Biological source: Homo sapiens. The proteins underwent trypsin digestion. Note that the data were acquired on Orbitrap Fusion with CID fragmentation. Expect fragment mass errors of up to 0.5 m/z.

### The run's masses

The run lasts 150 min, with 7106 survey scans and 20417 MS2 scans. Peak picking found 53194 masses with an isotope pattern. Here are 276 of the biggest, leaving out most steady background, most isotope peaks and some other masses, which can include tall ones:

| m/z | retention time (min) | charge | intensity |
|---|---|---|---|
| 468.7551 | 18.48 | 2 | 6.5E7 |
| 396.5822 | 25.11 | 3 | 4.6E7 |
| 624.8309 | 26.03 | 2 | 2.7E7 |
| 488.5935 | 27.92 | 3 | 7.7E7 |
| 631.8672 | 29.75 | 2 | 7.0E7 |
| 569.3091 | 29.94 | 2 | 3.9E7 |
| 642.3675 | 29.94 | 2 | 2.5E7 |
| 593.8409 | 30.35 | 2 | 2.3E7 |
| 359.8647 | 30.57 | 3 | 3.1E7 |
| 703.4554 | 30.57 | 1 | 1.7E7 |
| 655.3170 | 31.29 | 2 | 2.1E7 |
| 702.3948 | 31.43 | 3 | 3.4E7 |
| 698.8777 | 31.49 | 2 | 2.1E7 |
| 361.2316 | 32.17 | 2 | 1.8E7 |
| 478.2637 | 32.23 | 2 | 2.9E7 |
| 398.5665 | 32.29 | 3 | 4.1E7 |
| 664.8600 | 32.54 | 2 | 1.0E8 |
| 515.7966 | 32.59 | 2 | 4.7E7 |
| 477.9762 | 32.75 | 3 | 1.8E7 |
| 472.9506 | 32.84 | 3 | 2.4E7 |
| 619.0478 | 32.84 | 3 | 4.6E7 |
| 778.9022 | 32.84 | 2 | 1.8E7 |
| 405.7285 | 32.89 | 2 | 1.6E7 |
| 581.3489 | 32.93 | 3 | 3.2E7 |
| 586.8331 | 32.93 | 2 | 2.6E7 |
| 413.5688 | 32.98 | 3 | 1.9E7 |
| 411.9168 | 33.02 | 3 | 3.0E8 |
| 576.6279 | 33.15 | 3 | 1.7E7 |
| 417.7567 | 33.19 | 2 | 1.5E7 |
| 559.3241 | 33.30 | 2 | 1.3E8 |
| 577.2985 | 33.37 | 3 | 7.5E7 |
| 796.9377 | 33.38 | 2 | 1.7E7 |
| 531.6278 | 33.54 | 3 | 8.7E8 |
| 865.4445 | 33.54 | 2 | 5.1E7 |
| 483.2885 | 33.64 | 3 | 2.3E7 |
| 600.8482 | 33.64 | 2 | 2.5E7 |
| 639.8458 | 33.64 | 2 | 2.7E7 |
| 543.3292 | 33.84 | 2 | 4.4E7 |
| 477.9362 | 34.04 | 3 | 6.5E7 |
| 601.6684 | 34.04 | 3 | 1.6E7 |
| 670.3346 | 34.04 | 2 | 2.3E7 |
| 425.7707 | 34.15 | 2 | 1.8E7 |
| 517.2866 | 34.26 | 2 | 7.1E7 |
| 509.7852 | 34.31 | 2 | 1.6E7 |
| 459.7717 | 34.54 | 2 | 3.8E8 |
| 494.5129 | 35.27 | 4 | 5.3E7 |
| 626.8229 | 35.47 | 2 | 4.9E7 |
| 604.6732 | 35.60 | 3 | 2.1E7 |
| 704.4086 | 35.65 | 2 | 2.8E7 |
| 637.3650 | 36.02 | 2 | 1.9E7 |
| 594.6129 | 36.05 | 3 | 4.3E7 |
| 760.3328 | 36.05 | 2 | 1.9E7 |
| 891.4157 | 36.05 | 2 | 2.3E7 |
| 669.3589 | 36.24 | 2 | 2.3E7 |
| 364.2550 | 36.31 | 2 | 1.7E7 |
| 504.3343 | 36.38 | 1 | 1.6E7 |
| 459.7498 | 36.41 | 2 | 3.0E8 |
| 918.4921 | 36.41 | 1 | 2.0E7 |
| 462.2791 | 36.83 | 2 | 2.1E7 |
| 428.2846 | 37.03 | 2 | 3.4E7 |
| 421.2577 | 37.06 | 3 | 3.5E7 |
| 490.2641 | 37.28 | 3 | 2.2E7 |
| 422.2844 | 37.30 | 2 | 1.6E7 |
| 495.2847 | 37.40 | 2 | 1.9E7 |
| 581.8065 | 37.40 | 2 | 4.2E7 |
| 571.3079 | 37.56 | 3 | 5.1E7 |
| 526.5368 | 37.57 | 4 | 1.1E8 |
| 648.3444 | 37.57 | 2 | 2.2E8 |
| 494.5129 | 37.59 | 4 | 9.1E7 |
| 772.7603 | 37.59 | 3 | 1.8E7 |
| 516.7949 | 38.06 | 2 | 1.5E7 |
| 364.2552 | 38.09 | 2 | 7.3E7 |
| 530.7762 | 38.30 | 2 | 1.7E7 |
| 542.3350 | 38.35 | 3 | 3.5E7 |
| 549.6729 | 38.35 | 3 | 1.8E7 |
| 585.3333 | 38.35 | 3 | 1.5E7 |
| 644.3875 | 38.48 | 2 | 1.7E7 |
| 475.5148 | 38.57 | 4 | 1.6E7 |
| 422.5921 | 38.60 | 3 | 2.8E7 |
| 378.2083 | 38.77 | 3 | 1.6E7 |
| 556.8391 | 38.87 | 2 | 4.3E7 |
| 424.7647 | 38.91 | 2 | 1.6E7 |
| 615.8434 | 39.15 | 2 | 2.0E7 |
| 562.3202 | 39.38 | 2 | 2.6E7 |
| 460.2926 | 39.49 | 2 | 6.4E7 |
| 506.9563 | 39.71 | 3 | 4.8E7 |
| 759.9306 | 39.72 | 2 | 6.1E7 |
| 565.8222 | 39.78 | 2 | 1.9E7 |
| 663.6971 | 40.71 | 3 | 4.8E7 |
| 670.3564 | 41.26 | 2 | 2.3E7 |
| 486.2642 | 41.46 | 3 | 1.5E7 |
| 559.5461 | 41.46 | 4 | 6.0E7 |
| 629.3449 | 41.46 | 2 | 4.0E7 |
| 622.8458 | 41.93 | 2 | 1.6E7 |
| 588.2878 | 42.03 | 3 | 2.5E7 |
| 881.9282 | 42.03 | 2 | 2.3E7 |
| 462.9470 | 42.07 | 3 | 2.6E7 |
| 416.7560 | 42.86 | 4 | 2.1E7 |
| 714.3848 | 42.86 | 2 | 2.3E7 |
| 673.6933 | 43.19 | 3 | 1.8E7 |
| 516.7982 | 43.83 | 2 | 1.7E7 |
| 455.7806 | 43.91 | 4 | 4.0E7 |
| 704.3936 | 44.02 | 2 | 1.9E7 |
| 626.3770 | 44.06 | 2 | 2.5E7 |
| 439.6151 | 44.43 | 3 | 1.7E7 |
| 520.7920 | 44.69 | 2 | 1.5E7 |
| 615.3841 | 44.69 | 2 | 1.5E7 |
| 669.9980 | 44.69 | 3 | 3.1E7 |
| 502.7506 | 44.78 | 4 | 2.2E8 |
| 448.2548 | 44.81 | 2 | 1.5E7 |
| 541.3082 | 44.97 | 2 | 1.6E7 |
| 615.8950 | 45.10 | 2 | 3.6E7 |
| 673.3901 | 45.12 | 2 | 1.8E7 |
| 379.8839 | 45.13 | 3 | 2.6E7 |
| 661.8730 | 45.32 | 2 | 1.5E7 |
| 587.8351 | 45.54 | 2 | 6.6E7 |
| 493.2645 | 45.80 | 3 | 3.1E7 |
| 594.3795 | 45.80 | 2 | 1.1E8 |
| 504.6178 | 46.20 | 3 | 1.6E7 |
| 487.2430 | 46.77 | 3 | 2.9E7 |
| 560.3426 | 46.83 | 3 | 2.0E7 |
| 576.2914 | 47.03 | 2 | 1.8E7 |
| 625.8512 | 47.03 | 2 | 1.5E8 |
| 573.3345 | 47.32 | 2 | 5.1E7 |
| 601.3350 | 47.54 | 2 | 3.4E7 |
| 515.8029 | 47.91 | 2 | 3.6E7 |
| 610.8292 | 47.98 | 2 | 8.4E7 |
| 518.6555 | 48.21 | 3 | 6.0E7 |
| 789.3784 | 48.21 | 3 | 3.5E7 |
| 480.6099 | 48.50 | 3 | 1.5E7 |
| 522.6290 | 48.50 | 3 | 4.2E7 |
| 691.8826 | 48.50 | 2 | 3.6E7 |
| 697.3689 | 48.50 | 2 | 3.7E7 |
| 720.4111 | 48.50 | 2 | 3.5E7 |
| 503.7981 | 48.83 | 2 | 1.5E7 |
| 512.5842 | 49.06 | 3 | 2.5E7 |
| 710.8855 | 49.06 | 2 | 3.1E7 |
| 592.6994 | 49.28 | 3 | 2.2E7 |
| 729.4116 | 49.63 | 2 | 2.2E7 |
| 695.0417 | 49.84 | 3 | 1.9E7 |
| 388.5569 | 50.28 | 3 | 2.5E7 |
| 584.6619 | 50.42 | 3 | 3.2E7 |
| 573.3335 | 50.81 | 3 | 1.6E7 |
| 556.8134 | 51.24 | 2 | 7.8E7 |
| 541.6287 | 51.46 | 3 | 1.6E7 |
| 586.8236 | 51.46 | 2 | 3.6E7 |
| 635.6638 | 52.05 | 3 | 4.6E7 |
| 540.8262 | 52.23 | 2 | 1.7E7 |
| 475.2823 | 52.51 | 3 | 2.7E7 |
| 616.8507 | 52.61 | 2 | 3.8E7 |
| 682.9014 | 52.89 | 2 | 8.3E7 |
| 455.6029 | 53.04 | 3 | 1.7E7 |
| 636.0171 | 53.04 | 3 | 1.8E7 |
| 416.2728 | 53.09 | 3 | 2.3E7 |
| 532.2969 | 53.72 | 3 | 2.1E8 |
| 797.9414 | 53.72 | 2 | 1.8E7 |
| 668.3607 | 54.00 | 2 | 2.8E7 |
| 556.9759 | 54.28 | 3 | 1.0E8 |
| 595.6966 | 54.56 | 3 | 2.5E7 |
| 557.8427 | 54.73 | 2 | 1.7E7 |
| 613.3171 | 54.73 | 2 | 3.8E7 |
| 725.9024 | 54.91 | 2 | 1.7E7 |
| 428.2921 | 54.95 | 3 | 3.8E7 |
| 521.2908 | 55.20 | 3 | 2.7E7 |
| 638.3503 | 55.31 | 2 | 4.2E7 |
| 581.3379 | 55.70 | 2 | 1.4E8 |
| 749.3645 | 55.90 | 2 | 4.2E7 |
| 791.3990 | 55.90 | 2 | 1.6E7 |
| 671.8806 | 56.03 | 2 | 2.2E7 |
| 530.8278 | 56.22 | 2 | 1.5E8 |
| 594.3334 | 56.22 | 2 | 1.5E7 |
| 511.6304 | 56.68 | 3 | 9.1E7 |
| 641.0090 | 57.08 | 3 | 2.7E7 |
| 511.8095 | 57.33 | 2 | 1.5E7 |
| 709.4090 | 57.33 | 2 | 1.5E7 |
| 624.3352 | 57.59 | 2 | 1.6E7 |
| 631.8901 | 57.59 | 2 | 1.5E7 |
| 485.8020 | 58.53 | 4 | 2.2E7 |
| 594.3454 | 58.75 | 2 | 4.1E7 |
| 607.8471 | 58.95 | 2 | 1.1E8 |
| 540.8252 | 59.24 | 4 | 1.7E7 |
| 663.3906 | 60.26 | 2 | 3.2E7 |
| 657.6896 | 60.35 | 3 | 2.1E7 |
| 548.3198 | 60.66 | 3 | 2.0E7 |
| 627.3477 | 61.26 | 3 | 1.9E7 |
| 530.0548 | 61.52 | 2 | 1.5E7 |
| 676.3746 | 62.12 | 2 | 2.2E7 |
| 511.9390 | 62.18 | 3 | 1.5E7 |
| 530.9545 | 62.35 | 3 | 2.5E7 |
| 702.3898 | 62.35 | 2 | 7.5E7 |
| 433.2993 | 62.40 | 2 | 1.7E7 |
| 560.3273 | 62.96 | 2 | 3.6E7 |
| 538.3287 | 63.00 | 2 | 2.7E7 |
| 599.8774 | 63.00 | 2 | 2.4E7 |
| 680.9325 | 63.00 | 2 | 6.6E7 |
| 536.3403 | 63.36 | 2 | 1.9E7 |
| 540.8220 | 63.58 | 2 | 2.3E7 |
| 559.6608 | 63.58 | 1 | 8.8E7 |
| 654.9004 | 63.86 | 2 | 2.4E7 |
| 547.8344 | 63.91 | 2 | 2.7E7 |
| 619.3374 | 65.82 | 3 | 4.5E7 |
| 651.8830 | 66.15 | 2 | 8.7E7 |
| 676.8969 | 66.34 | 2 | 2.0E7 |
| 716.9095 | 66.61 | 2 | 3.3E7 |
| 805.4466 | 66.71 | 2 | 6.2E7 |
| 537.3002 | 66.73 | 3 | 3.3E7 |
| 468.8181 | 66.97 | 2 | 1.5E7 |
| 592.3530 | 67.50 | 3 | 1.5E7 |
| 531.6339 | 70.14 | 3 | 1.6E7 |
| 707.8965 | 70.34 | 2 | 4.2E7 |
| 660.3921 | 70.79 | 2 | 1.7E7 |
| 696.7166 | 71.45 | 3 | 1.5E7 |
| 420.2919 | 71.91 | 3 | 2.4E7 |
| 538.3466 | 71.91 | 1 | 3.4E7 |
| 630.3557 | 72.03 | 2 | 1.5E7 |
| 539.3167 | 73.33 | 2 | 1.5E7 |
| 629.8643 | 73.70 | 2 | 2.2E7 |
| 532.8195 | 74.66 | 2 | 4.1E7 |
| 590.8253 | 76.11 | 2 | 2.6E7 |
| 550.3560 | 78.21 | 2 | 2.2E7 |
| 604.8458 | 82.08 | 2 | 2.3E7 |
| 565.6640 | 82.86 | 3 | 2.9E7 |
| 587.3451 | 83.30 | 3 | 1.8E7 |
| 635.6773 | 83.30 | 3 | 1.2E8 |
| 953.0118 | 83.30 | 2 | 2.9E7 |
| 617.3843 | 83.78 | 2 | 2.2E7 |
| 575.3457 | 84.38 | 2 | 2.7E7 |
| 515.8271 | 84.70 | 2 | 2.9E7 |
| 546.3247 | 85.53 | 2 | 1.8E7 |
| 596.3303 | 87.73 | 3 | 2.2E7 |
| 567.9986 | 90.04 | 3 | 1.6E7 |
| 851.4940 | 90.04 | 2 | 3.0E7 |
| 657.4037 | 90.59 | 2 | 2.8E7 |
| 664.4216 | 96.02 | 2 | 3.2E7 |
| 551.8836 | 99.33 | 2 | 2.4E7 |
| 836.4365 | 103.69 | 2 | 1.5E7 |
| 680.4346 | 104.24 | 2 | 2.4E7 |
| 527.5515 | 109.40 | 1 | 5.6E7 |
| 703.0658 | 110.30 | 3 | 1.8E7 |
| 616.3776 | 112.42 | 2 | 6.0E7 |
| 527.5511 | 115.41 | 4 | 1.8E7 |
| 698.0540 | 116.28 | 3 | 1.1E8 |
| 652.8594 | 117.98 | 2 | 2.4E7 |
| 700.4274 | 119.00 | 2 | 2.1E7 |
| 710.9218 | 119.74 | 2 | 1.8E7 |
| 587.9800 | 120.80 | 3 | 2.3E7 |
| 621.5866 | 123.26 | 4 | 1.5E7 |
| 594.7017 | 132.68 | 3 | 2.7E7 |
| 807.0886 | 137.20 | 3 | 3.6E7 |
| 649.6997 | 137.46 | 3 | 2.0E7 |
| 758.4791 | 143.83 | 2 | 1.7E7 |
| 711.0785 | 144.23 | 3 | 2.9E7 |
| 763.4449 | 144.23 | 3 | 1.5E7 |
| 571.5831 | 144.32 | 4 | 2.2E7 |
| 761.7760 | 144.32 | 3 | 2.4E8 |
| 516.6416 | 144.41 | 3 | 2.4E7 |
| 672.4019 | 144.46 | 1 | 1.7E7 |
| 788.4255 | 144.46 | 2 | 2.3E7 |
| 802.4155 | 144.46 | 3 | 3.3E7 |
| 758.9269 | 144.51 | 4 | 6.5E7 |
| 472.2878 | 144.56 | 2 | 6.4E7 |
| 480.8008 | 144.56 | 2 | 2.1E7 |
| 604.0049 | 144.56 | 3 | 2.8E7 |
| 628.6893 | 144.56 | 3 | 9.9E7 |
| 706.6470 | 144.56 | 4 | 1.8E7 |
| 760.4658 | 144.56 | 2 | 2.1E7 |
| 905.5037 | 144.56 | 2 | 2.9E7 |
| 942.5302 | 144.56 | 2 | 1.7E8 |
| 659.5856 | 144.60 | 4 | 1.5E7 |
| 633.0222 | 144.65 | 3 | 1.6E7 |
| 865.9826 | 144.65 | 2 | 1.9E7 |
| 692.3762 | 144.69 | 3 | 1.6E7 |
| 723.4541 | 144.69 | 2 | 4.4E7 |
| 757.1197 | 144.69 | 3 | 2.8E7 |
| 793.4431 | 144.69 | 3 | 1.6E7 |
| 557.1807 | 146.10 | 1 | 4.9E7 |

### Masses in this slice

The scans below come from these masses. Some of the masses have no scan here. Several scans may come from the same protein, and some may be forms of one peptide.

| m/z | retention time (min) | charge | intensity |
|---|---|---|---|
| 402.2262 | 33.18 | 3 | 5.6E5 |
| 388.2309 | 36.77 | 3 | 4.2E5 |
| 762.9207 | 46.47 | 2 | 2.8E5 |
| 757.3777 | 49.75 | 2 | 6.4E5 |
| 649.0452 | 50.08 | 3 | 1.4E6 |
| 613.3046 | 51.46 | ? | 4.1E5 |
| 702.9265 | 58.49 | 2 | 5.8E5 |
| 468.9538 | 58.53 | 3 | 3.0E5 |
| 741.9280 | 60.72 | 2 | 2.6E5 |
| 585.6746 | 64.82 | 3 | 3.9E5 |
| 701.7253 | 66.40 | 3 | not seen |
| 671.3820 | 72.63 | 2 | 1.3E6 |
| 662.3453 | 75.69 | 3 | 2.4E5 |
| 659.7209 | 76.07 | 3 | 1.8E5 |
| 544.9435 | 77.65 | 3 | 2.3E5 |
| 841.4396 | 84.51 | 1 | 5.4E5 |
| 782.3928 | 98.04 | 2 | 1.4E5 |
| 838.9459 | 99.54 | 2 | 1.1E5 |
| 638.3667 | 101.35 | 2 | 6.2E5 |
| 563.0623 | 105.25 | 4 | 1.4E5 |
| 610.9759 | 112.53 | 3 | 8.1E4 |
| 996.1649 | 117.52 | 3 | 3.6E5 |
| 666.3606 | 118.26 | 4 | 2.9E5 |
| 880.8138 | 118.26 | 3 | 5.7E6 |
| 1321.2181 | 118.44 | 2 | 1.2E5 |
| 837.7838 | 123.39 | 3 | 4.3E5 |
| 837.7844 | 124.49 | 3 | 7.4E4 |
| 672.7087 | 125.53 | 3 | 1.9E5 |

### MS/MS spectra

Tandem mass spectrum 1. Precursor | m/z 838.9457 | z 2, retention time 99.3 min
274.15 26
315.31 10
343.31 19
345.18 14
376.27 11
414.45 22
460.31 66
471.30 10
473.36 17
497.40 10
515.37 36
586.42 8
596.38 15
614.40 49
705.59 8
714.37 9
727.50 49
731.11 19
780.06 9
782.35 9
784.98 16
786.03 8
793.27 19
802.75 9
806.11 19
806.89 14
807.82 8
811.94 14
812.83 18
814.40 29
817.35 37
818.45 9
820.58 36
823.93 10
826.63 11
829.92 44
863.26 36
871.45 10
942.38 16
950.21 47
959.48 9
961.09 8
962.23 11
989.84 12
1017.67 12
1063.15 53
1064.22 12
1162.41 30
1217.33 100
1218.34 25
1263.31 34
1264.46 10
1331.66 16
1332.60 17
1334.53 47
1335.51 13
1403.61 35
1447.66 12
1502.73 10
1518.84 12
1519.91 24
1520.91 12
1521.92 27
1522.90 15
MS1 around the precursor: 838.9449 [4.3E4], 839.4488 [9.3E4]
Annotation: b10 at 1217.33 | y4 at 460.31 | y10 at 1063.15 | b4 at 614.40 | b5 at 727.50 | y13 at 1334.53 | y9 at 950.21 | p-H2O 2+ at 829.92 | b3 at 515.37 | y8 at 863.26 | b12 at 1403.61 | y12 at 1263.31 | y11 at 1162.41 | b6 at 814.40 | y2 at 274.15 | b10 isotope at 1218.34 | y7 at 806.11 | b1 at 343.31 | b8 at 942.38 | b4-H2O at 596.38 | y13 isotope at 1335.51 | y10 isotope at 1064.22 | b13 at 1502.73 | b7 at 871.45 | a1 at 315.31 | y12 isotope at 1264.46 | b3-H2O at 497.40 | a4 at 586.42
Candidate: (tmt)-LATVLSGAC(cam)DGEVR
Confidence in the match: confident

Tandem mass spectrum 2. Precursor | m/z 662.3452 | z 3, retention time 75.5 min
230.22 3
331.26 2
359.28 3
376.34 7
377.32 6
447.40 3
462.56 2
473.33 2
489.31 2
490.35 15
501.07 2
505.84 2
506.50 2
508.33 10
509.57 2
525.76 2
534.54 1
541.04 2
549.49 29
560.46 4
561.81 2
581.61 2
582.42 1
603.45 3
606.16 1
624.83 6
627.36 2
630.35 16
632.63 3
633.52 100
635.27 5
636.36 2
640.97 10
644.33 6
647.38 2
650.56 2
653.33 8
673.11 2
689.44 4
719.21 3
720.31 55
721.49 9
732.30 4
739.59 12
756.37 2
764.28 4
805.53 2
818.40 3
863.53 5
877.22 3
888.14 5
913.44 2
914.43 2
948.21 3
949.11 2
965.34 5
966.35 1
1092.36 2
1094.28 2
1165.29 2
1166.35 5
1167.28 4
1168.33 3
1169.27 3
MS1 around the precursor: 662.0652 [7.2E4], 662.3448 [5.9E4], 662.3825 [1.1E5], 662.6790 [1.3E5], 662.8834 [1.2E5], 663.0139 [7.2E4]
Annotation: y9 2+ at 633.52 | b4 at 720.31 | y7 2+ at 549.49 | b2-H2O at 490.35 | y11 2+ at 739.59 | b2 at 508.33 | b4 isotope at 721.49 | y1 at 376.34 | y5 at 863.53 | y1-NH3 at 359.28 | y3 at 603.45 | b9 2+ at 627.36 | y2 at 489.31 | b12 2+ at 805.53
Candidate: (tmt)-YDPDPAPHMENLK(tmt)
Confidence in the match: confident

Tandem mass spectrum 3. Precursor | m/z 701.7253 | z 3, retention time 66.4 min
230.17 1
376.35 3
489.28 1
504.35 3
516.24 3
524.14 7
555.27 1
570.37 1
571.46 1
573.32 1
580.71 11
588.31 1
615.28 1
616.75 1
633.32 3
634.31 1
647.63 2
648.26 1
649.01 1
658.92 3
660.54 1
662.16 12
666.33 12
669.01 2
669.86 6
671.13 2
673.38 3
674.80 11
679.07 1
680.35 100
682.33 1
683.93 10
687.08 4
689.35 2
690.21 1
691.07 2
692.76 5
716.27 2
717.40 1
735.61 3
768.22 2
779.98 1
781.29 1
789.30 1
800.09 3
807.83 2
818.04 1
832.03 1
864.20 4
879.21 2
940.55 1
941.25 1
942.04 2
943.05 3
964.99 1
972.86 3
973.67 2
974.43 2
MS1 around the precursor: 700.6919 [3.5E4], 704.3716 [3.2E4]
Annotation: b7 2+ at 662.16 | b6 2+ at 580.71 | y9-H2O 2+ at 683.93 | b5 2+ at 524.14 | y9 2+ at 692.76 | b10 2+ at 864.20 | b8 2+ at 735.61 | y3 at 633.32 | b9 2+ at 800.09 | y2 at 504.35 | y1 at 376.35 | y3 isotope at 634.31
Candidate: (tmt)-K(tmt)MAQELYM(ox)EQK(tmt) at M+1
Confidence in the match: probable

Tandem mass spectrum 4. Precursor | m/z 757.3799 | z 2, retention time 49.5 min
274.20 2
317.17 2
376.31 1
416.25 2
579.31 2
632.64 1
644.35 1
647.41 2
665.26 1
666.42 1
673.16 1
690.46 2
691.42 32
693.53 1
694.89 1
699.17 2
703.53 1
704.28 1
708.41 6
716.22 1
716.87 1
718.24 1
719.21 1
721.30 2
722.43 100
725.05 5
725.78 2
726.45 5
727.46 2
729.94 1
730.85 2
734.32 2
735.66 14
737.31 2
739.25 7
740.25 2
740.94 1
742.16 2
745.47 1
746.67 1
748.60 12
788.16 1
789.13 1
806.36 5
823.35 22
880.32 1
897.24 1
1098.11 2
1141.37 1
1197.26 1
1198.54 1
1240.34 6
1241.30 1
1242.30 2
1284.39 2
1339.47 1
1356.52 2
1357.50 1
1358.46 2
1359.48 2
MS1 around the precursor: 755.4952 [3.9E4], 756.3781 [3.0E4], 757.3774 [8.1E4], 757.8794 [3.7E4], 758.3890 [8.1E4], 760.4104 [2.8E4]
Annotation: y6 at 691.42 | b5 at 823.35 | p-H2O 2+ at 748.60 | b4 at 708.41 | b2 at 416.25 | b3 at 579.31
Candidate: (tmt)-SVYEN(deam)GFNTPR
Confidence in the match: confident

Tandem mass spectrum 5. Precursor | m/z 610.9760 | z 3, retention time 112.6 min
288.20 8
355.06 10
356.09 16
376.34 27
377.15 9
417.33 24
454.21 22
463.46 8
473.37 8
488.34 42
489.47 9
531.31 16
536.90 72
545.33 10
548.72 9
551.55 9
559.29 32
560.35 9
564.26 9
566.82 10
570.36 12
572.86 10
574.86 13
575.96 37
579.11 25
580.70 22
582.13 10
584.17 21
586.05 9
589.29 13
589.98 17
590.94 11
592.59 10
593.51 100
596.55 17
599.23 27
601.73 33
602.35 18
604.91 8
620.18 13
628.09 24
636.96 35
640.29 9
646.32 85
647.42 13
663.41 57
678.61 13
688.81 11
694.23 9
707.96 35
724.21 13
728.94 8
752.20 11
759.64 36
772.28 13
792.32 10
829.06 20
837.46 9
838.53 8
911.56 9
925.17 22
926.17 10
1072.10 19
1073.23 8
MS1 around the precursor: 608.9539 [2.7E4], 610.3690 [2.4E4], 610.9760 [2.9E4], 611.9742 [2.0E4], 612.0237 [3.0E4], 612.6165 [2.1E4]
Annotation: b9 2+ at 593.51 | y6 at 646.32 | b8 2+ at 536.90 | b11-H2O 2+ at 663.41 | y4 at 488.34 | y7 at 759.64 | b10 2+ at 636.96 | b12 2+ at 707.96 | y5 at 559.29 | b3 at 579.11 | y3 at 417.33 | y8 2+ or b7-H2O 2+ at 454.21 | b14 2+ at 829.06 | b13 2+ at 772.28 | y6 isotope at 647.42 | y4 isotope at 489.47 | y5 isotope at 560.35 | b4 at 694.23 | y2 at 288.20 | b7 2+ at 463.46
Candidate: (tmt)-YDADSSGFISAAELR
Confidence in the match: confident

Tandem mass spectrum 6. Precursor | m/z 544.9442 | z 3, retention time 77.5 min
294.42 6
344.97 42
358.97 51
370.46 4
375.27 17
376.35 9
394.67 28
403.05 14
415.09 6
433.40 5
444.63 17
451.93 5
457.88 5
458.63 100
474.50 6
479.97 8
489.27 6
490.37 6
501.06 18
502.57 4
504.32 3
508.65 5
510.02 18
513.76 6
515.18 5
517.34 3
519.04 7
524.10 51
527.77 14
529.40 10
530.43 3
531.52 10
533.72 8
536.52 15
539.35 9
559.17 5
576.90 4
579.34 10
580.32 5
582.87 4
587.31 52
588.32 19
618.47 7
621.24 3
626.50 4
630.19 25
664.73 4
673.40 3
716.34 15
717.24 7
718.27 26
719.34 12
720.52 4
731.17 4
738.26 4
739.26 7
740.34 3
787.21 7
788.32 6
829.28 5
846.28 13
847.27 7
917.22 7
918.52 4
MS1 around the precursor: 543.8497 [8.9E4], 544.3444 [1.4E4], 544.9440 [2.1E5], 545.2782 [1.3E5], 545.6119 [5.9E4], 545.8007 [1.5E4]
Annotation: b5 2+ at 458.63 | y5 at 587.31 | b3 2+ at 358.97 | b6 2+ at 524.10 | b4 2+ at 394.67 | y6 at 718.27 | b8 2+ at 630.19 | y5 isotope at 588.32 | y3 at 375.27 | b3 at 716.34 | y9 2+ at 527.77 | y7 at 846.28 | y6 isotope at 719.34 | b2 at 579.34 | y7 isotope at 847.27 | b3 isotope at 717.24 | b9 2+ at 673.40
Candidate: (tmt)-WYHAQMPDSLR
Confidence in the match: confident

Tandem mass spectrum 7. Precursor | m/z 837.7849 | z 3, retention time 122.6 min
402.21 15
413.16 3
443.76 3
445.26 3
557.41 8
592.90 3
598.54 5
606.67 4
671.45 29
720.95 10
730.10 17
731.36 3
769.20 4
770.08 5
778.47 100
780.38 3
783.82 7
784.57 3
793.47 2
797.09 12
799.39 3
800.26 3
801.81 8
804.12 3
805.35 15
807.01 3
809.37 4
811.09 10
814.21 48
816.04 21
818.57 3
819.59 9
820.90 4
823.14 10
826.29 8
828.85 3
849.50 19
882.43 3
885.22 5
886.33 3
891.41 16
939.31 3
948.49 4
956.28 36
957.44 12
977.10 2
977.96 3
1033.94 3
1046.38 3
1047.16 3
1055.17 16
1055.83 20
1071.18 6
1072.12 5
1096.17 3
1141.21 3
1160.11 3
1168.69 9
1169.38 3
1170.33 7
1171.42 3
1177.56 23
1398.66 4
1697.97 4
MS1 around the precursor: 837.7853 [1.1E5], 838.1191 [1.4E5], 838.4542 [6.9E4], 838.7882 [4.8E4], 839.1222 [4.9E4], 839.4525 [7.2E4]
Annotation: b12 2+ at 778.47 | y7 at 814.21 | y9 at 956.28 | b10 2+ at 671.45 | b18 2+ at 1055.83 | b14 2+ at 849.50 | b5 at 730.10 | y16 2+ at 891.41 | y3 at 402.21 | y9 isotope at 957.44 | y7-NH3 at 797.09 | b11 2+ at 720.95 | b20 2+ at 1168.69 | b8 2+ at 557.41 | y11 at 1170.33 | y10 at 1071.18 | y10 isotope at 1072.12 | y8 at 885.22 | b16 2+ at 948.49 | b9 2+ at 606.67 | y13 at 1398.66 | y19 2+ at 1033.94 | b18-H2O 2+ at 1046.38 | y11 isotope at 1171.42 | b2 at 445.26
Candidate: (tmt)-SQLGDRLNVEVDAAPTVDLNR
Confidence in the match: confident

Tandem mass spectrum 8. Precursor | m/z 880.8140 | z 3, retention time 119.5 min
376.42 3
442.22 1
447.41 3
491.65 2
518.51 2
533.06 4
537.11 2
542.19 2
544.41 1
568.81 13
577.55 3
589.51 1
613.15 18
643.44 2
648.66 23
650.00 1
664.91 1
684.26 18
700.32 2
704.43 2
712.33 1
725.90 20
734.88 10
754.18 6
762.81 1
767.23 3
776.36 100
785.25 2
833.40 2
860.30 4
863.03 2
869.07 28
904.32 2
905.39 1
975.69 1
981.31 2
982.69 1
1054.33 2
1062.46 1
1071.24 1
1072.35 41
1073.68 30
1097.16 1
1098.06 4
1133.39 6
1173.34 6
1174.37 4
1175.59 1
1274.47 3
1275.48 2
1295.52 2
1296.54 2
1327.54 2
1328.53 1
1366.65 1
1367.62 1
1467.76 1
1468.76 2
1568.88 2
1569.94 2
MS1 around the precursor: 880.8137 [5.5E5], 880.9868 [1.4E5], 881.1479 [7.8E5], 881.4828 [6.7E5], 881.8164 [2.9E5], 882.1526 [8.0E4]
Annotation: b15-H2O 2+ at 776.36 | y9 at 1072.35 | b17 2+ at 869.07 | b12 2+ at 648.66 | b14-H2O 2+ or b14-NH3 2+ at 725.90 | b13 2+ at 684.26 | b11 2+ at 613.15 | b14 2+ at 734.88 | y10 at 1173.34 | y10 isotope at 1174.37 | y1 at 376.42 | y2 at 447.41 | y11 at 1274.47 | b4 at 643.44 | y11 isotope at 1275.48 | b12 at 1295.52 | b15 isotope at 1569.94 | b15 at 1568.88 | b12 isotope at 1296.54
Candidate: (tmt)-QADVPAAVTAAAATTPAAEDAAAK(tmt)
Confidence in the match: confident

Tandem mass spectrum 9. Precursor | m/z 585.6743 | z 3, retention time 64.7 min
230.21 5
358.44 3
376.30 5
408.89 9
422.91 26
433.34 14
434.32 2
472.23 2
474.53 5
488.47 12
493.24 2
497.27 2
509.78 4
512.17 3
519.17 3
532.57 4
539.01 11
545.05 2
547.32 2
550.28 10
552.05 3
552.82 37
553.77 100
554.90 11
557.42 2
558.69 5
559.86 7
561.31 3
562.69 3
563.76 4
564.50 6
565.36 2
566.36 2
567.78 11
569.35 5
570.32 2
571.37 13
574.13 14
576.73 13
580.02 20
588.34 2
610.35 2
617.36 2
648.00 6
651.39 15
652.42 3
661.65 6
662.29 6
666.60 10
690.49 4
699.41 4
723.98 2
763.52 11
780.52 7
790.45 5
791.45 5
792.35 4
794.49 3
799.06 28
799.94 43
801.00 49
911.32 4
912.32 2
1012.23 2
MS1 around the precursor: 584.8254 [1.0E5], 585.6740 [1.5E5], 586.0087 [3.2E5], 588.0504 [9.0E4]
Annotation: b5 2+ at 552.82 | b3 2+ at 422.91 | y4 at 651.39 | y2 at 433.34 | b4 2+ at 488.47 | y5-NH3 at 763.52 | y5 at 780.52 | y1 at 376.30 | b8 2+ at 690.49 | y4 isotope at 652.42 | y2 isotope at 434.32 | b6 2+ at 588.34
Candidate: (tmt)-K(tmt)QEMEAFGK(tmt)
Confidence in the match: confident

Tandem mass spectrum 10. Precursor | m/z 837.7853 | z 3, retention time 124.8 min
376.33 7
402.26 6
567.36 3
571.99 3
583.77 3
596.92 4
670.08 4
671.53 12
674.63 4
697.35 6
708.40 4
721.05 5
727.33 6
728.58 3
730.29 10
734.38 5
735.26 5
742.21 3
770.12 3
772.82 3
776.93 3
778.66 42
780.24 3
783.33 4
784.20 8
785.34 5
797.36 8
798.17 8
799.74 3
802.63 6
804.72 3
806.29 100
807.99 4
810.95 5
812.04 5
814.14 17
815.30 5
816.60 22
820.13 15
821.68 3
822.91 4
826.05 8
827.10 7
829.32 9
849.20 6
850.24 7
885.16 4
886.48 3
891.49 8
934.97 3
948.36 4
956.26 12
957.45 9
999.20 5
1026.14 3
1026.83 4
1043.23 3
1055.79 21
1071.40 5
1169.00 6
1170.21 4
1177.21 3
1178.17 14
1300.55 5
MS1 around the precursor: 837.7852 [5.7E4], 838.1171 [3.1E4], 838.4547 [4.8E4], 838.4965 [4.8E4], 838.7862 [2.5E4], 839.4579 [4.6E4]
The same precursor as scan 7, but 2 min later. Shared peaks include scan 7's b10 2+, b12 2+, b16 2+, b18 2+, b20 2+, y9, y10 and y16 2+.
Annotation: b12 2+ at 778.66 | b18 2+ at 1055.79 | y7 or b13 2+ at 814.14 | b10 2+ at 671.53 | y9 at 956.26 | b5 at 730.29 | y9 isotope at 957.45 | y16 2+ at 891.49 | b20 2+ at 1169.00 | y10 at 1071.40 | b16 2+ at 948.36 | b6 at 886.48
Candidate: (tmt)-SQLGDRLNVEVDAAPTVDLNR
Confidence in the match: confident

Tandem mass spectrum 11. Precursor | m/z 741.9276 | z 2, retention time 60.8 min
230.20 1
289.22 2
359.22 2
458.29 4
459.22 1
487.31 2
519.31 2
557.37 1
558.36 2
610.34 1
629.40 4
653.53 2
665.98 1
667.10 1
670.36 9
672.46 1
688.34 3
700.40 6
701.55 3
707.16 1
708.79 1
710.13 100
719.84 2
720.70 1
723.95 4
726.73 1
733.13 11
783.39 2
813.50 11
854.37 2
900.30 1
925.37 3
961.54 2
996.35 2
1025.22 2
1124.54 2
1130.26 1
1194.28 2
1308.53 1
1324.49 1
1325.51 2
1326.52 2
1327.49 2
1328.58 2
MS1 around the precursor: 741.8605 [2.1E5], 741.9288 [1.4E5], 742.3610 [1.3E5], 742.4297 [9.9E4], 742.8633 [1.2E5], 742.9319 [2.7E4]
Annotation: b6 at 813.50 | p-H2O 2+ at 733.13 | y6 at 670.36 | b5 at 700.40 | y4-H2O at 458.29 | b4 at 629.40 | b5 isotope at 701.55 | y9 at 925.37 | y11 at 1124.54 | y6-NH3 at 653.53 | b3 at 558.36 | y8 at 854.37
Candidate: (tmt)-EQAAALPPTLSR
Confidence in the match: confident

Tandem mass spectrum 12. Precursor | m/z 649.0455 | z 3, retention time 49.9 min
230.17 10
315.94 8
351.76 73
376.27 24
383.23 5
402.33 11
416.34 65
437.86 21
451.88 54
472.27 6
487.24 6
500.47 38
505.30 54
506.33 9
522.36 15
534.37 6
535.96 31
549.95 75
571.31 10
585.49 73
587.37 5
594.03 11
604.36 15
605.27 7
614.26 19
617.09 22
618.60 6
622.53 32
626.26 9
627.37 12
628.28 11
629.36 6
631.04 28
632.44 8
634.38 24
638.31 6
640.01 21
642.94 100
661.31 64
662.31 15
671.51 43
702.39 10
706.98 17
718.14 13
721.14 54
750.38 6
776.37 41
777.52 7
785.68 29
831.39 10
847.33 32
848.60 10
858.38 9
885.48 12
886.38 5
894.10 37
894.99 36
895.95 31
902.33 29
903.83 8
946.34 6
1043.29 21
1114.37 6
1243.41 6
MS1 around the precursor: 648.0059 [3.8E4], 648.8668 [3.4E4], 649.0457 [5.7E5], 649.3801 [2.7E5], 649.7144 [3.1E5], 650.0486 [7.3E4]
Annotation: b6 2+ at 549.95 | b2 2+ at 351.76 | b7 2+ at 585.49 | b3 2+ at 416.34 | y4 at 661.31 | b10 2+ at 721.14 | y2 at 505.30 | b4 2+ at 451.88 | b9 2+ at 671.51 | y5 at 776.37 | b5 2+ at 500.47 | y6 at 847.33 | y10 2+ at 622.53 | b11 2+ at 785.68 | b4 at 902.33 | y1 at 376.27 | y8 at 1043.29 | y3 at 604.36 | y8 2+ at 522.36 | y4 isotope at 662.31 | b4-NH3 at 885.48 | b3 at 831.39 | b2 at 702.39 | y2 isotope at 506.33 | y5 isotope at 777.52 | y3 isotope at 605.27 | y2-H2O at 487.24 | y9 at 1114.37 | y7 at 946.34 | b4-NH3 isotope at 886.38 | b1 at 587.37
Candidate: (tmt)-K(tmt)DEAPVADGVEK(tmt)
Confidence in the match: confident

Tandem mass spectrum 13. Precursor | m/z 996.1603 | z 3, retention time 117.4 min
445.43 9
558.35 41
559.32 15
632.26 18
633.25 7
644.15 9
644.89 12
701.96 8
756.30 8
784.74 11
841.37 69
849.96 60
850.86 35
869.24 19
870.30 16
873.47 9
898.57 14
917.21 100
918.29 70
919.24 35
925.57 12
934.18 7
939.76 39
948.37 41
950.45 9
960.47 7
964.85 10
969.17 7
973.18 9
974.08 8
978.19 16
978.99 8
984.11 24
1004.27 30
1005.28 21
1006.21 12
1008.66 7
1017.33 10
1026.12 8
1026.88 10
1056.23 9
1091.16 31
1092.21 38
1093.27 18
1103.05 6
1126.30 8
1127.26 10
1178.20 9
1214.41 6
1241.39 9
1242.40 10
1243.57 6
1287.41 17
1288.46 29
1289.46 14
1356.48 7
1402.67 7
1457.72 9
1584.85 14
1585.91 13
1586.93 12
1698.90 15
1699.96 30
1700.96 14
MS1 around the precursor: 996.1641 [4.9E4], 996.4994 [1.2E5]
Annotation: b14 2+ at 849.96 | b3 at 558.35 | b16 2+ at 948.37 | y10 at 1092.21 | y12 at 1288.46 | b6 at 869.24 | y10 isotope at 1093.27 | b3 isotope at 559.32 | b14 at 1698.90 | b13 at 1584.85 | y12 isotope at 1289.46 | b15 2+ at 898.57 | b13 isotope at 1585.91 | y12 2+ at 644.89 | b9 at 1241.39 | y17 2+ at 873.47 | b18-H2O 2+ at 1026.12 | b5 at 756.30 | y13 2+ at 701.96 | y13 at 1402.67 | b20-H2O 2+ at 1103.05
Candidate: (tmt)-SQLPTLEQDGGTQNPVSSPGMSQ(deam)ELR
Confidence in the match: possible
Also possible: (tmt)-SQLPTLEQDGGTQN(deam)PVSSPGMSQELR (unlikely)
The fragments leave the site open.

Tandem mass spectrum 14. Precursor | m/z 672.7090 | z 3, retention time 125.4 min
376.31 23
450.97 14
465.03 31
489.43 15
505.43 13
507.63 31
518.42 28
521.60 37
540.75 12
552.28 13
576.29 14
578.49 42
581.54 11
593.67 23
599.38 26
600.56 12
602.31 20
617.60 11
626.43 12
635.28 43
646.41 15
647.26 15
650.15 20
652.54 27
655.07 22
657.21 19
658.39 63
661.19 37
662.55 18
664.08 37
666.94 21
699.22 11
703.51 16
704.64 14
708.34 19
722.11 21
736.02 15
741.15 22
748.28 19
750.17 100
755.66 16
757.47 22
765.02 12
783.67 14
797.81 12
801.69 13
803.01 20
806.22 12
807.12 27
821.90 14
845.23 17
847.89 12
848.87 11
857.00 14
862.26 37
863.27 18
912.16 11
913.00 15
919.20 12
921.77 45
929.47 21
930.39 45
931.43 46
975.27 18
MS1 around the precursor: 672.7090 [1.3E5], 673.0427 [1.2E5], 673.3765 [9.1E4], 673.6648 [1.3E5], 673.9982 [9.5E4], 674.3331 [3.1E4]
Annotation: b11 2+ at 750.17 | b14 2+ at 921.77 | b9 2+ at 635.28 | y7 at 862.26 | b7 2+ at 521.60 | b6 2+ at 465.03 | y4 at 518.42 | y11 2+ at 652.54 | b3-NH3 at 599.38 | p-H2O 3+ at 666.94 | y6 at 748.28 | y7 isotope at 863.27 | y5 at 647.26 | b13 2+ at 857.00 | b3-NH3 isotope at 600.56
Candidate: (tmt)-MRVPSQLLNTELTER
Confidence in the match: confident

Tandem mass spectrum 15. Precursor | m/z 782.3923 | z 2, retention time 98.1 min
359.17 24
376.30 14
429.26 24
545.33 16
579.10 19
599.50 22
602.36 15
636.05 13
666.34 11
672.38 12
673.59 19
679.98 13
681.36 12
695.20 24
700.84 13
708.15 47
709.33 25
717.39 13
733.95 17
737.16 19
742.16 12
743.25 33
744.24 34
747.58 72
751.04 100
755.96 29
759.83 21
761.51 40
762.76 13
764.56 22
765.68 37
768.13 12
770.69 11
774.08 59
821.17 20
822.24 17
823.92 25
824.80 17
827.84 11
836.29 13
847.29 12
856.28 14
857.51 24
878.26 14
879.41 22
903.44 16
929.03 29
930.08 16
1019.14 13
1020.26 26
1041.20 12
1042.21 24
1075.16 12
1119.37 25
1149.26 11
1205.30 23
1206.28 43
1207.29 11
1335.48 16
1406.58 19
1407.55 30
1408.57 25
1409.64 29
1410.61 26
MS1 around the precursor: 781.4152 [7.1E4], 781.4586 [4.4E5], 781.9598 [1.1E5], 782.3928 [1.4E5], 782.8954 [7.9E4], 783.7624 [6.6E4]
Annotation: p-NH3 2+ at 774.08 | b3 at 708.15 | y6 at 743.25 | b3 isotope at 709.33 | b1 at 359.17 | y9 at 1205.30 | b4 at 821.17 | b2 at 545.33 | y7 at 856.28 | b5 at 878.26
Candidate: (tmt)-EWYIGYYQGR
Confidence in the match: probable

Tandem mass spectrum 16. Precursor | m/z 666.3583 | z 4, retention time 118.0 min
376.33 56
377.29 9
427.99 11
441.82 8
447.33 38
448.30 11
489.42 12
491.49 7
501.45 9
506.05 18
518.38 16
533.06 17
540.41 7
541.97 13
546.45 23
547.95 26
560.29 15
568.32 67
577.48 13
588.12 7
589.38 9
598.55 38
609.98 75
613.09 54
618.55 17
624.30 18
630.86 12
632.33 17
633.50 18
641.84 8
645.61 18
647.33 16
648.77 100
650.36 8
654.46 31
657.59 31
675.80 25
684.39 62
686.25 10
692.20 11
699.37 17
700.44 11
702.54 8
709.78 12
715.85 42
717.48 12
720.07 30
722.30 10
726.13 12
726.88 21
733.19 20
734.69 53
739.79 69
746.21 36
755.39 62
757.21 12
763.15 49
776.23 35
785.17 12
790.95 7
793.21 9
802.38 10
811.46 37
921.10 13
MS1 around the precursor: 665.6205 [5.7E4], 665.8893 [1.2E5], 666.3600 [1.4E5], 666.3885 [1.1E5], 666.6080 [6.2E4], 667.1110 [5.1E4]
Relative to scan 8, the neutral mass is about 21.98 Da heavier. The peaks in common include scan 8's b14 2+, y1 and y2.
Annotation: b12 2+ or y11 2+ at 648.77 | y14 2+ at 755.39 | y1 at 376.33 | b14 2+ at 734.69 | y10 2+ at 598.55 | y2 at 447.33 | b6 at 811.46 | y13 2+ at 720.07 | y3 at 518.38 | b15 2+ at 785.17 | y2 isotope at 448.30 | y1 isotope at 377.29 | y4 at 589.38 | y15 2+ at 790.95 | b8 2+ at 491.49
Candidate: (tmt)-QADVPAAVTAAAATTPAAEDAAAK(tmt), carrying a sodium ion in place of a proton (+21.982 Da) at an undetermined site
Confidence in the match: probable

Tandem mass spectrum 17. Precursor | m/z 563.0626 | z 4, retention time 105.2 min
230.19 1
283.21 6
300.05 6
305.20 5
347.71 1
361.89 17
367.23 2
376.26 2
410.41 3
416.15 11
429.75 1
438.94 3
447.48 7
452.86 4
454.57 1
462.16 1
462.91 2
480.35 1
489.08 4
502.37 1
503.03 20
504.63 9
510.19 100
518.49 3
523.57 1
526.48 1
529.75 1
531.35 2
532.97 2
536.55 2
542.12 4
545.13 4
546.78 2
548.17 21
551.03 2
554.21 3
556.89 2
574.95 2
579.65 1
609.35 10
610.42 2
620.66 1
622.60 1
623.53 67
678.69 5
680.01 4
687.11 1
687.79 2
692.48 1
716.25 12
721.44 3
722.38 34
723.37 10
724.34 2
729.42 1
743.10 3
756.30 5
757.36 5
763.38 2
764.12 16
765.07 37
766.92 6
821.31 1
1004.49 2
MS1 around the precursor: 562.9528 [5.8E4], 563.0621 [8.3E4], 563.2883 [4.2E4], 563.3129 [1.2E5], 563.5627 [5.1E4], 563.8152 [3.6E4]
Annotation: y11 3+ at 510.19 | y8 2+ at 623.53 | b4 or b11 2+ at 722.38 | b7 2+ at 503.03 | b4 2+ at 361.89 | y11 2+ at 764.12 | y10 2+ at 716.25 | y8 3+ at 416.15 | b3 at 609.35 | b3 2+ at 305.20 | b6 2+ at 438.94 | y6 2+ at 518.49 | y1 at 376.26 | b1 at 367.23 | b3 isotope at 610.42
Candidate: (tmt)-HLELPGQPLNNYHMK(tmt)
Confidence in the match: confident

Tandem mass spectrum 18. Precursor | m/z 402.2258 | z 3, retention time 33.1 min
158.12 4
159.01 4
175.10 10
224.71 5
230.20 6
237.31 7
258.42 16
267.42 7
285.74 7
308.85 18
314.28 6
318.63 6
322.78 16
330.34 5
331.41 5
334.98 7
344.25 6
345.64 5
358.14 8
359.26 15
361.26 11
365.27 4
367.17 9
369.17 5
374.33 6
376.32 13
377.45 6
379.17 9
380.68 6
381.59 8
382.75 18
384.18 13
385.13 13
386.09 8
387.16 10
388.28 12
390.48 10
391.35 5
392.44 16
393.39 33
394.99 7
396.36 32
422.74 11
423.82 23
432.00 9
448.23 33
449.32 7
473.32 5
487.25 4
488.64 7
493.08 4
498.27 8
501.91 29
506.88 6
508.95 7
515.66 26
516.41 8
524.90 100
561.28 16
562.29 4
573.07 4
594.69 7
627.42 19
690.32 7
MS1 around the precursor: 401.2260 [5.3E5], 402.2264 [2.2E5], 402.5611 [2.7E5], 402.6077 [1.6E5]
Annotation: y3 at 448.23 | p-H2O 3+ at 396.36 | b6 2+ at 515.66 | y6 2+ at 423.82 | b2 2+ at 258.42 | b3 2+ at 322.78 | y4 at 561.28 | b1 at 359.26 | b5 2+ at 422.74 | y2 at 361.26 | y1 at 175.10 | b4 2+ at 379.17 | b2-NH3 at 498.27 | y5 at 690.32 | y3 isotope at 449.32 | y4 isotope at 562.29 | y1-NH3 at 158.12
Candidate: (tmt)-ERELSWR
Confidence in the match: confident

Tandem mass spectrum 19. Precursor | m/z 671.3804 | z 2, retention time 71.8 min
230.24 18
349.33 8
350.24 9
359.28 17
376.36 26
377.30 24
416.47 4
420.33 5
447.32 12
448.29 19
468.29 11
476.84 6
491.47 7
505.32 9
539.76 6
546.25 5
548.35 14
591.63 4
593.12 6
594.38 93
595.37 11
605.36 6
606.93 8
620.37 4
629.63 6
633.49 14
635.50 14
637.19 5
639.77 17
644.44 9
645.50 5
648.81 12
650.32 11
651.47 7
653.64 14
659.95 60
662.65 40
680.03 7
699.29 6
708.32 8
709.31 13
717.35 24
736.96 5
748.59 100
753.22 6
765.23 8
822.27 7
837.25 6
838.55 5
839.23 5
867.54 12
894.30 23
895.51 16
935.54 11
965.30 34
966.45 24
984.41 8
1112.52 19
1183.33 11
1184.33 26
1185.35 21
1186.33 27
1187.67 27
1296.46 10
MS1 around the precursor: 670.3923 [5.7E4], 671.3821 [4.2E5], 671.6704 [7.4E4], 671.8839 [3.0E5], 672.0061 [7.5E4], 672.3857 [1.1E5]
Annotation: b5 at 748.59 | y3 at 594.38 | p-H2O 2+ at 662.65 | y7 at 965.30 | y1 at 376.36 | y6 at 894.30 | b2 at 448.29 | y1-NH3 at 359.28 | b4 at 633.49 | y4 at 709.31 | y2 at 447.32 | y3 isotope at 595.37 | b3 at 505.32 | a1 at 349.33 | a4 at 605.36 | a2 at 420.33
Candidate: (tmt)-FAGQDFAK(tmt)
Confidence in the match: confident

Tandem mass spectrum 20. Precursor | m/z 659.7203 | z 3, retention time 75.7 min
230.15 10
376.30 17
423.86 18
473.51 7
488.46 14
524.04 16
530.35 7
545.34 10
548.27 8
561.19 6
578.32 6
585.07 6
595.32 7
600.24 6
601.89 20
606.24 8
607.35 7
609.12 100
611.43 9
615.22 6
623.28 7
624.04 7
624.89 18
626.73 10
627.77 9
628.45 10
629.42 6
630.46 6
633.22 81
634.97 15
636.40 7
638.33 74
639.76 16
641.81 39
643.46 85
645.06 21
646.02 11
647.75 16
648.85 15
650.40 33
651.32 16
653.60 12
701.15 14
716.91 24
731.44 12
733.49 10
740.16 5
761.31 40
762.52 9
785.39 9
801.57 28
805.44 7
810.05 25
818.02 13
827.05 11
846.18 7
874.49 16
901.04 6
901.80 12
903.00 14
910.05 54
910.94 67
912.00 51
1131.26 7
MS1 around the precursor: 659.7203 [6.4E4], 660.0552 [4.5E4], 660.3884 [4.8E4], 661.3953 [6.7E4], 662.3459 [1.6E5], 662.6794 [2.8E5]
Annotation: y7 2+ at 609.12 | b5 at 761.31 | y11 2+ at 810.05 | y9 2+ at 716.91 | y3 2+ at 423.86 | y1 at 376.30 | y5 2+ at 524.04 | y4 2+ at 488.46 | b3 at 545.34 | y2 at 733.49 | b4-H2O at 628.45
Candidate: (tmt)-EGETDGIAELK(tmt)K(tmt)
Confidence in the match: confident

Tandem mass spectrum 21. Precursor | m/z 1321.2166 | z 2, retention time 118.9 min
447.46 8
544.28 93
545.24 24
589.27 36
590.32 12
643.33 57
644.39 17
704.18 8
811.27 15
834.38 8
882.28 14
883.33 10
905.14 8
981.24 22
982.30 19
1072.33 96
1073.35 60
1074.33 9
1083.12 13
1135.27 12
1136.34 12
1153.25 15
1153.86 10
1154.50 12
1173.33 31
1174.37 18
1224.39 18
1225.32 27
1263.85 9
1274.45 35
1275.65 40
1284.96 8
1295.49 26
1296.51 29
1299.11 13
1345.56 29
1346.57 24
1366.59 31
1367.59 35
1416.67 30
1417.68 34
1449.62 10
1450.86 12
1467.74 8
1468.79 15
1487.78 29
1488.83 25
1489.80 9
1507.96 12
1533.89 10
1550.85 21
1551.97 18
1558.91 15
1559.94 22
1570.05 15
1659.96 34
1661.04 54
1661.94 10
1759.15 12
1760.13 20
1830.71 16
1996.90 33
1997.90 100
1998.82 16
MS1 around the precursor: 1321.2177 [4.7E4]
Annotation: y20 at 1997.90 | y9 at 1072.33 | b3 at 544.28 | y9 isotope at 1073.35 | b4 at 643.33 | y4 at 589.27 | y11 at 1274.45 | y16 at 1659.96 | b13 at 1366.59 | y10 at 1173.33 | y13 at 1416.67 | y14 at 1487.78 | y12 at 1345.56 | b12 at 1295.49 | y14 isotope at 1488.83 | b3 isotope at 545.24 | y12 isotope at 1346.57 | b8 at 981.24 | b11 at 1224.39 | y10 isotope at 1174.37 | b4 isotope at 644.39 | y20 isotope at 1998.82 | b6 at 811.27 | y15 at 1558.91 | b10 at 1153.25 | b7 at 882.28 | y4 isotope at 590.32 | b10-NH3 at 1136.34 | b14-H2O at 1449.62 | b7 isotope at 883.33 | y5 at 704.18 | b14 at 1467.74 | y2 at 447.46
Candidate: (tmt)-QADVPAAVTAAAATTPAAEDAAAK(tmt) at M+1
Confidence in the match: confident

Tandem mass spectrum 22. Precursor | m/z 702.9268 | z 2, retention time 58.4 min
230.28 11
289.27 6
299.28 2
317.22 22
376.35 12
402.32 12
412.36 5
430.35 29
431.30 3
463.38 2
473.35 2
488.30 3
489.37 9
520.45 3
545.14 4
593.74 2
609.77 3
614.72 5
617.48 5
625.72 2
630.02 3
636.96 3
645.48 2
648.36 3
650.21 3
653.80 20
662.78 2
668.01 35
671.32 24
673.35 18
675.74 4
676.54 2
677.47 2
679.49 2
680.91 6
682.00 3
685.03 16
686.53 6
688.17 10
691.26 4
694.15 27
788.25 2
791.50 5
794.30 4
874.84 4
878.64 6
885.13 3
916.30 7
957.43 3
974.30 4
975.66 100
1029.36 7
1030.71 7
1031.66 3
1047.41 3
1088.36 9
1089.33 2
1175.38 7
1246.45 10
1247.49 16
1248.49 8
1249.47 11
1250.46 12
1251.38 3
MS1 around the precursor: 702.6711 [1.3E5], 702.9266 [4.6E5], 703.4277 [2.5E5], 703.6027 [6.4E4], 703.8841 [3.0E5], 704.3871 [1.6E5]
Annotation: y7 at 975.66 | b2 at 430.35 | p-H2O 2+ at 694.15 | b1 at 317.22 | a5 at 673.35 | y1 at 376.35 | a2 at 402.32 | y2 at 489.37 | y6 at 878.64 | a1 at 289.27 | y4-H2O at 686.53 | y5 at 791.50 | b2-H2O at 412.36 | y3 at 617.48 | y7 2+ at 488.30 | b2 isotope at 431.30 | b6 at 788.25
Candidate: (tmt)-SLPSSSQLK(tmt)
Confidence in the match: probable

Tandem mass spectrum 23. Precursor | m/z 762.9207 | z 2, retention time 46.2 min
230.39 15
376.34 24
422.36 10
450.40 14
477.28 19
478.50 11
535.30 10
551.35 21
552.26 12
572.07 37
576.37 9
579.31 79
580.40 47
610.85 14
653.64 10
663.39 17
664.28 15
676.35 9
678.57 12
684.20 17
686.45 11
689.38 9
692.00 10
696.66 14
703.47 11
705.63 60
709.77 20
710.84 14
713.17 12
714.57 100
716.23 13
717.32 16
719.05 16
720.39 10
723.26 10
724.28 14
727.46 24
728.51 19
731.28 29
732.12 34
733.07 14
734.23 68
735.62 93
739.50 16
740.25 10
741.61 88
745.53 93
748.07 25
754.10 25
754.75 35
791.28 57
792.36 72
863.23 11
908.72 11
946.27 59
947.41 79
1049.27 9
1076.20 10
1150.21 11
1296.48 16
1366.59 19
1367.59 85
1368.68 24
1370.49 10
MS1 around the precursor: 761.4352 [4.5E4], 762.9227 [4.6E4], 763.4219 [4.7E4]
Annotation: b3 at 579.31 | y5 at 734.23 | y7 at 946.27 | b5 at 791.28 | p-NH3 2+ at 754.75 | p-H2O 2+ at 754.10 | y1 at 376.34 | a3 at 551.35 | y2 at 477.28 | y4 at 663.39 | y5-NH3 at 717.32 | b2 at 450.40 | a2 at 422.36 | b4 at 676.35 | y3 at 576.37
Candidate: (tmt)-GYEPDASVTK(tmt)
Confidence in the match: confident

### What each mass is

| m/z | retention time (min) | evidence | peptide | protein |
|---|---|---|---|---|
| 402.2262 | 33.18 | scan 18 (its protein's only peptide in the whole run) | (tmt)-ERELSWR | LRATD2 (rests on one peptide) |
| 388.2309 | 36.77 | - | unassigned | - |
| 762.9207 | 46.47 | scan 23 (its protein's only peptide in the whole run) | (tmt)-GYEPDASVTK(tmt) | OTC (rests on one peptide) |
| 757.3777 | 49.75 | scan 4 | (tmt)-SVYEN(deam)GFNTPR | PXDN |
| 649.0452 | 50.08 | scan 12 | (tmt)-K(tmt)DEAPVADGVEK(tmt) | GAP43 |
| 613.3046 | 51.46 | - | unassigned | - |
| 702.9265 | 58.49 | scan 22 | (tmt)-SLPSSSQLK(tmt) | AHCTF1 |
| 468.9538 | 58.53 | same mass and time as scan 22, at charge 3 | (tmt)-SLPSSSQLK(tmt) | AHCTF1 |
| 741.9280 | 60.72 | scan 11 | (tmt)-EQAAALPPTLSR | SPTBN2 |
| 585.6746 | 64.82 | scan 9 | (tmt)-K(tmt)QEMEAFGK(tmt) | SPTBN2 |
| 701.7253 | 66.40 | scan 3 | (tmt)-K(tmt)MAQELYM(ox)EQK(tmt) at M+1 | EIF3B |
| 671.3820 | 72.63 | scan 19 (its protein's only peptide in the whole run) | (tmt)-FAGQDFAK(tmt) | P2RX3 (rests on one peptide) |
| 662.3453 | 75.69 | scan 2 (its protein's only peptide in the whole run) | (tmt)-YDPDPAPHMENLK(tmt) | NSL1 (rests on one peptide) |
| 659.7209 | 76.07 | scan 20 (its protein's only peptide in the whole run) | (tmt)-EGETDGIAELK(tmt)K(tmt) | ELAC1 (rests on one peptide) |
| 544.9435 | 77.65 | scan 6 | (tmt)-WYHAQMPDSLR | AHCTF1 |
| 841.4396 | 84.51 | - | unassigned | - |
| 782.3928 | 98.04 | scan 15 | (tmt)-EWYIGYYQGR | SH3BP4 |
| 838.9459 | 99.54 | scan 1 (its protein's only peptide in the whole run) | (tmt)-LATVLSGAC(cam)DGEVR | DCAF13 (rests on one peptide) |
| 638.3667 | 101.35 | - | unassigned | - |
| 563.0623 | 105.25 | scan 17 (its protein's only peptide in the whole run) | (tmt)-HLELPGQPLNNYHMK(tmt) | MAB21L2 (or a close relative) (rests on one peptide) |
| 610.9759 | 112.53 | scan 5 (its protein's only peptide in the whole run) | (tmt)-YDADSSGFISAAELR | SCGN (rests on one peptide) |
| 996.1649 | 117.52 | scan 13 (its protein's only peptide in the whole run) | (tmt)-SQLPTLEQDGGTQNPVSSPGMSQ(deam)ELR (only a guess) | YAP1, if the peptide is right (rests on one peptide) |
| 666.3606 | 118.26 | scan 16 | (tmt)-QADVPAAVTAAAATTPAAEDAAAK(tmt) plus a sodium ion in place of a proton (+21.982 Da), site not determined | GAP43 |
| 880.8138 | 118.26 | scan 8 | (tmt)-QADVPAAVTAAAATTPAAEDAAAK(tmt) | GAP43 |
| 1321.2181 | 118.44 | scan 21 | (tmt)-QADVPAAVTAAAATTPAAEDAAAK(tmt) at M+1 | GAP43 |
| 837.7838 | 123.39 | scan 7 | (tmt)-SQLGDRLNVEVDAAPTVDLNR | - |
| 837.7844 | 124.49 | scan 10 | (tmt)-SQLGDRLNVEVDAAPTVDLNR | - |
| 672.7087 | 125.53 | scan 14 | (tmt)-MRVPSQLLNTELTER | PXDN |

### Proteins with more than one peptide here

- Scans 4 and 14: 2 peptides of Peroxidasin homolog (PXDN, Q92626). These scans cover residues 769-779 and 1128-1142 of its 1479 residues.
- Scans 6 and 22: 2 peptides of Protein ELYS (AHCTF1, Q8WYP5). These scans cover residues 407-417 and 1150-1158 of its 2266 residues.
- Scans 8, 12, 16 and 21: 2 peptides of Neuromodulin (GAP43, P17677). These scans cover residues 69-80 and 167-190 of its 238 residues.
- Scans 9 and 11: 2 peptides of Spectrin beta chain, non-erythrocytic 2 (SPTBN2, O15020). These scans cover residues 808-819 and 2228-2236 of its 2390 residues.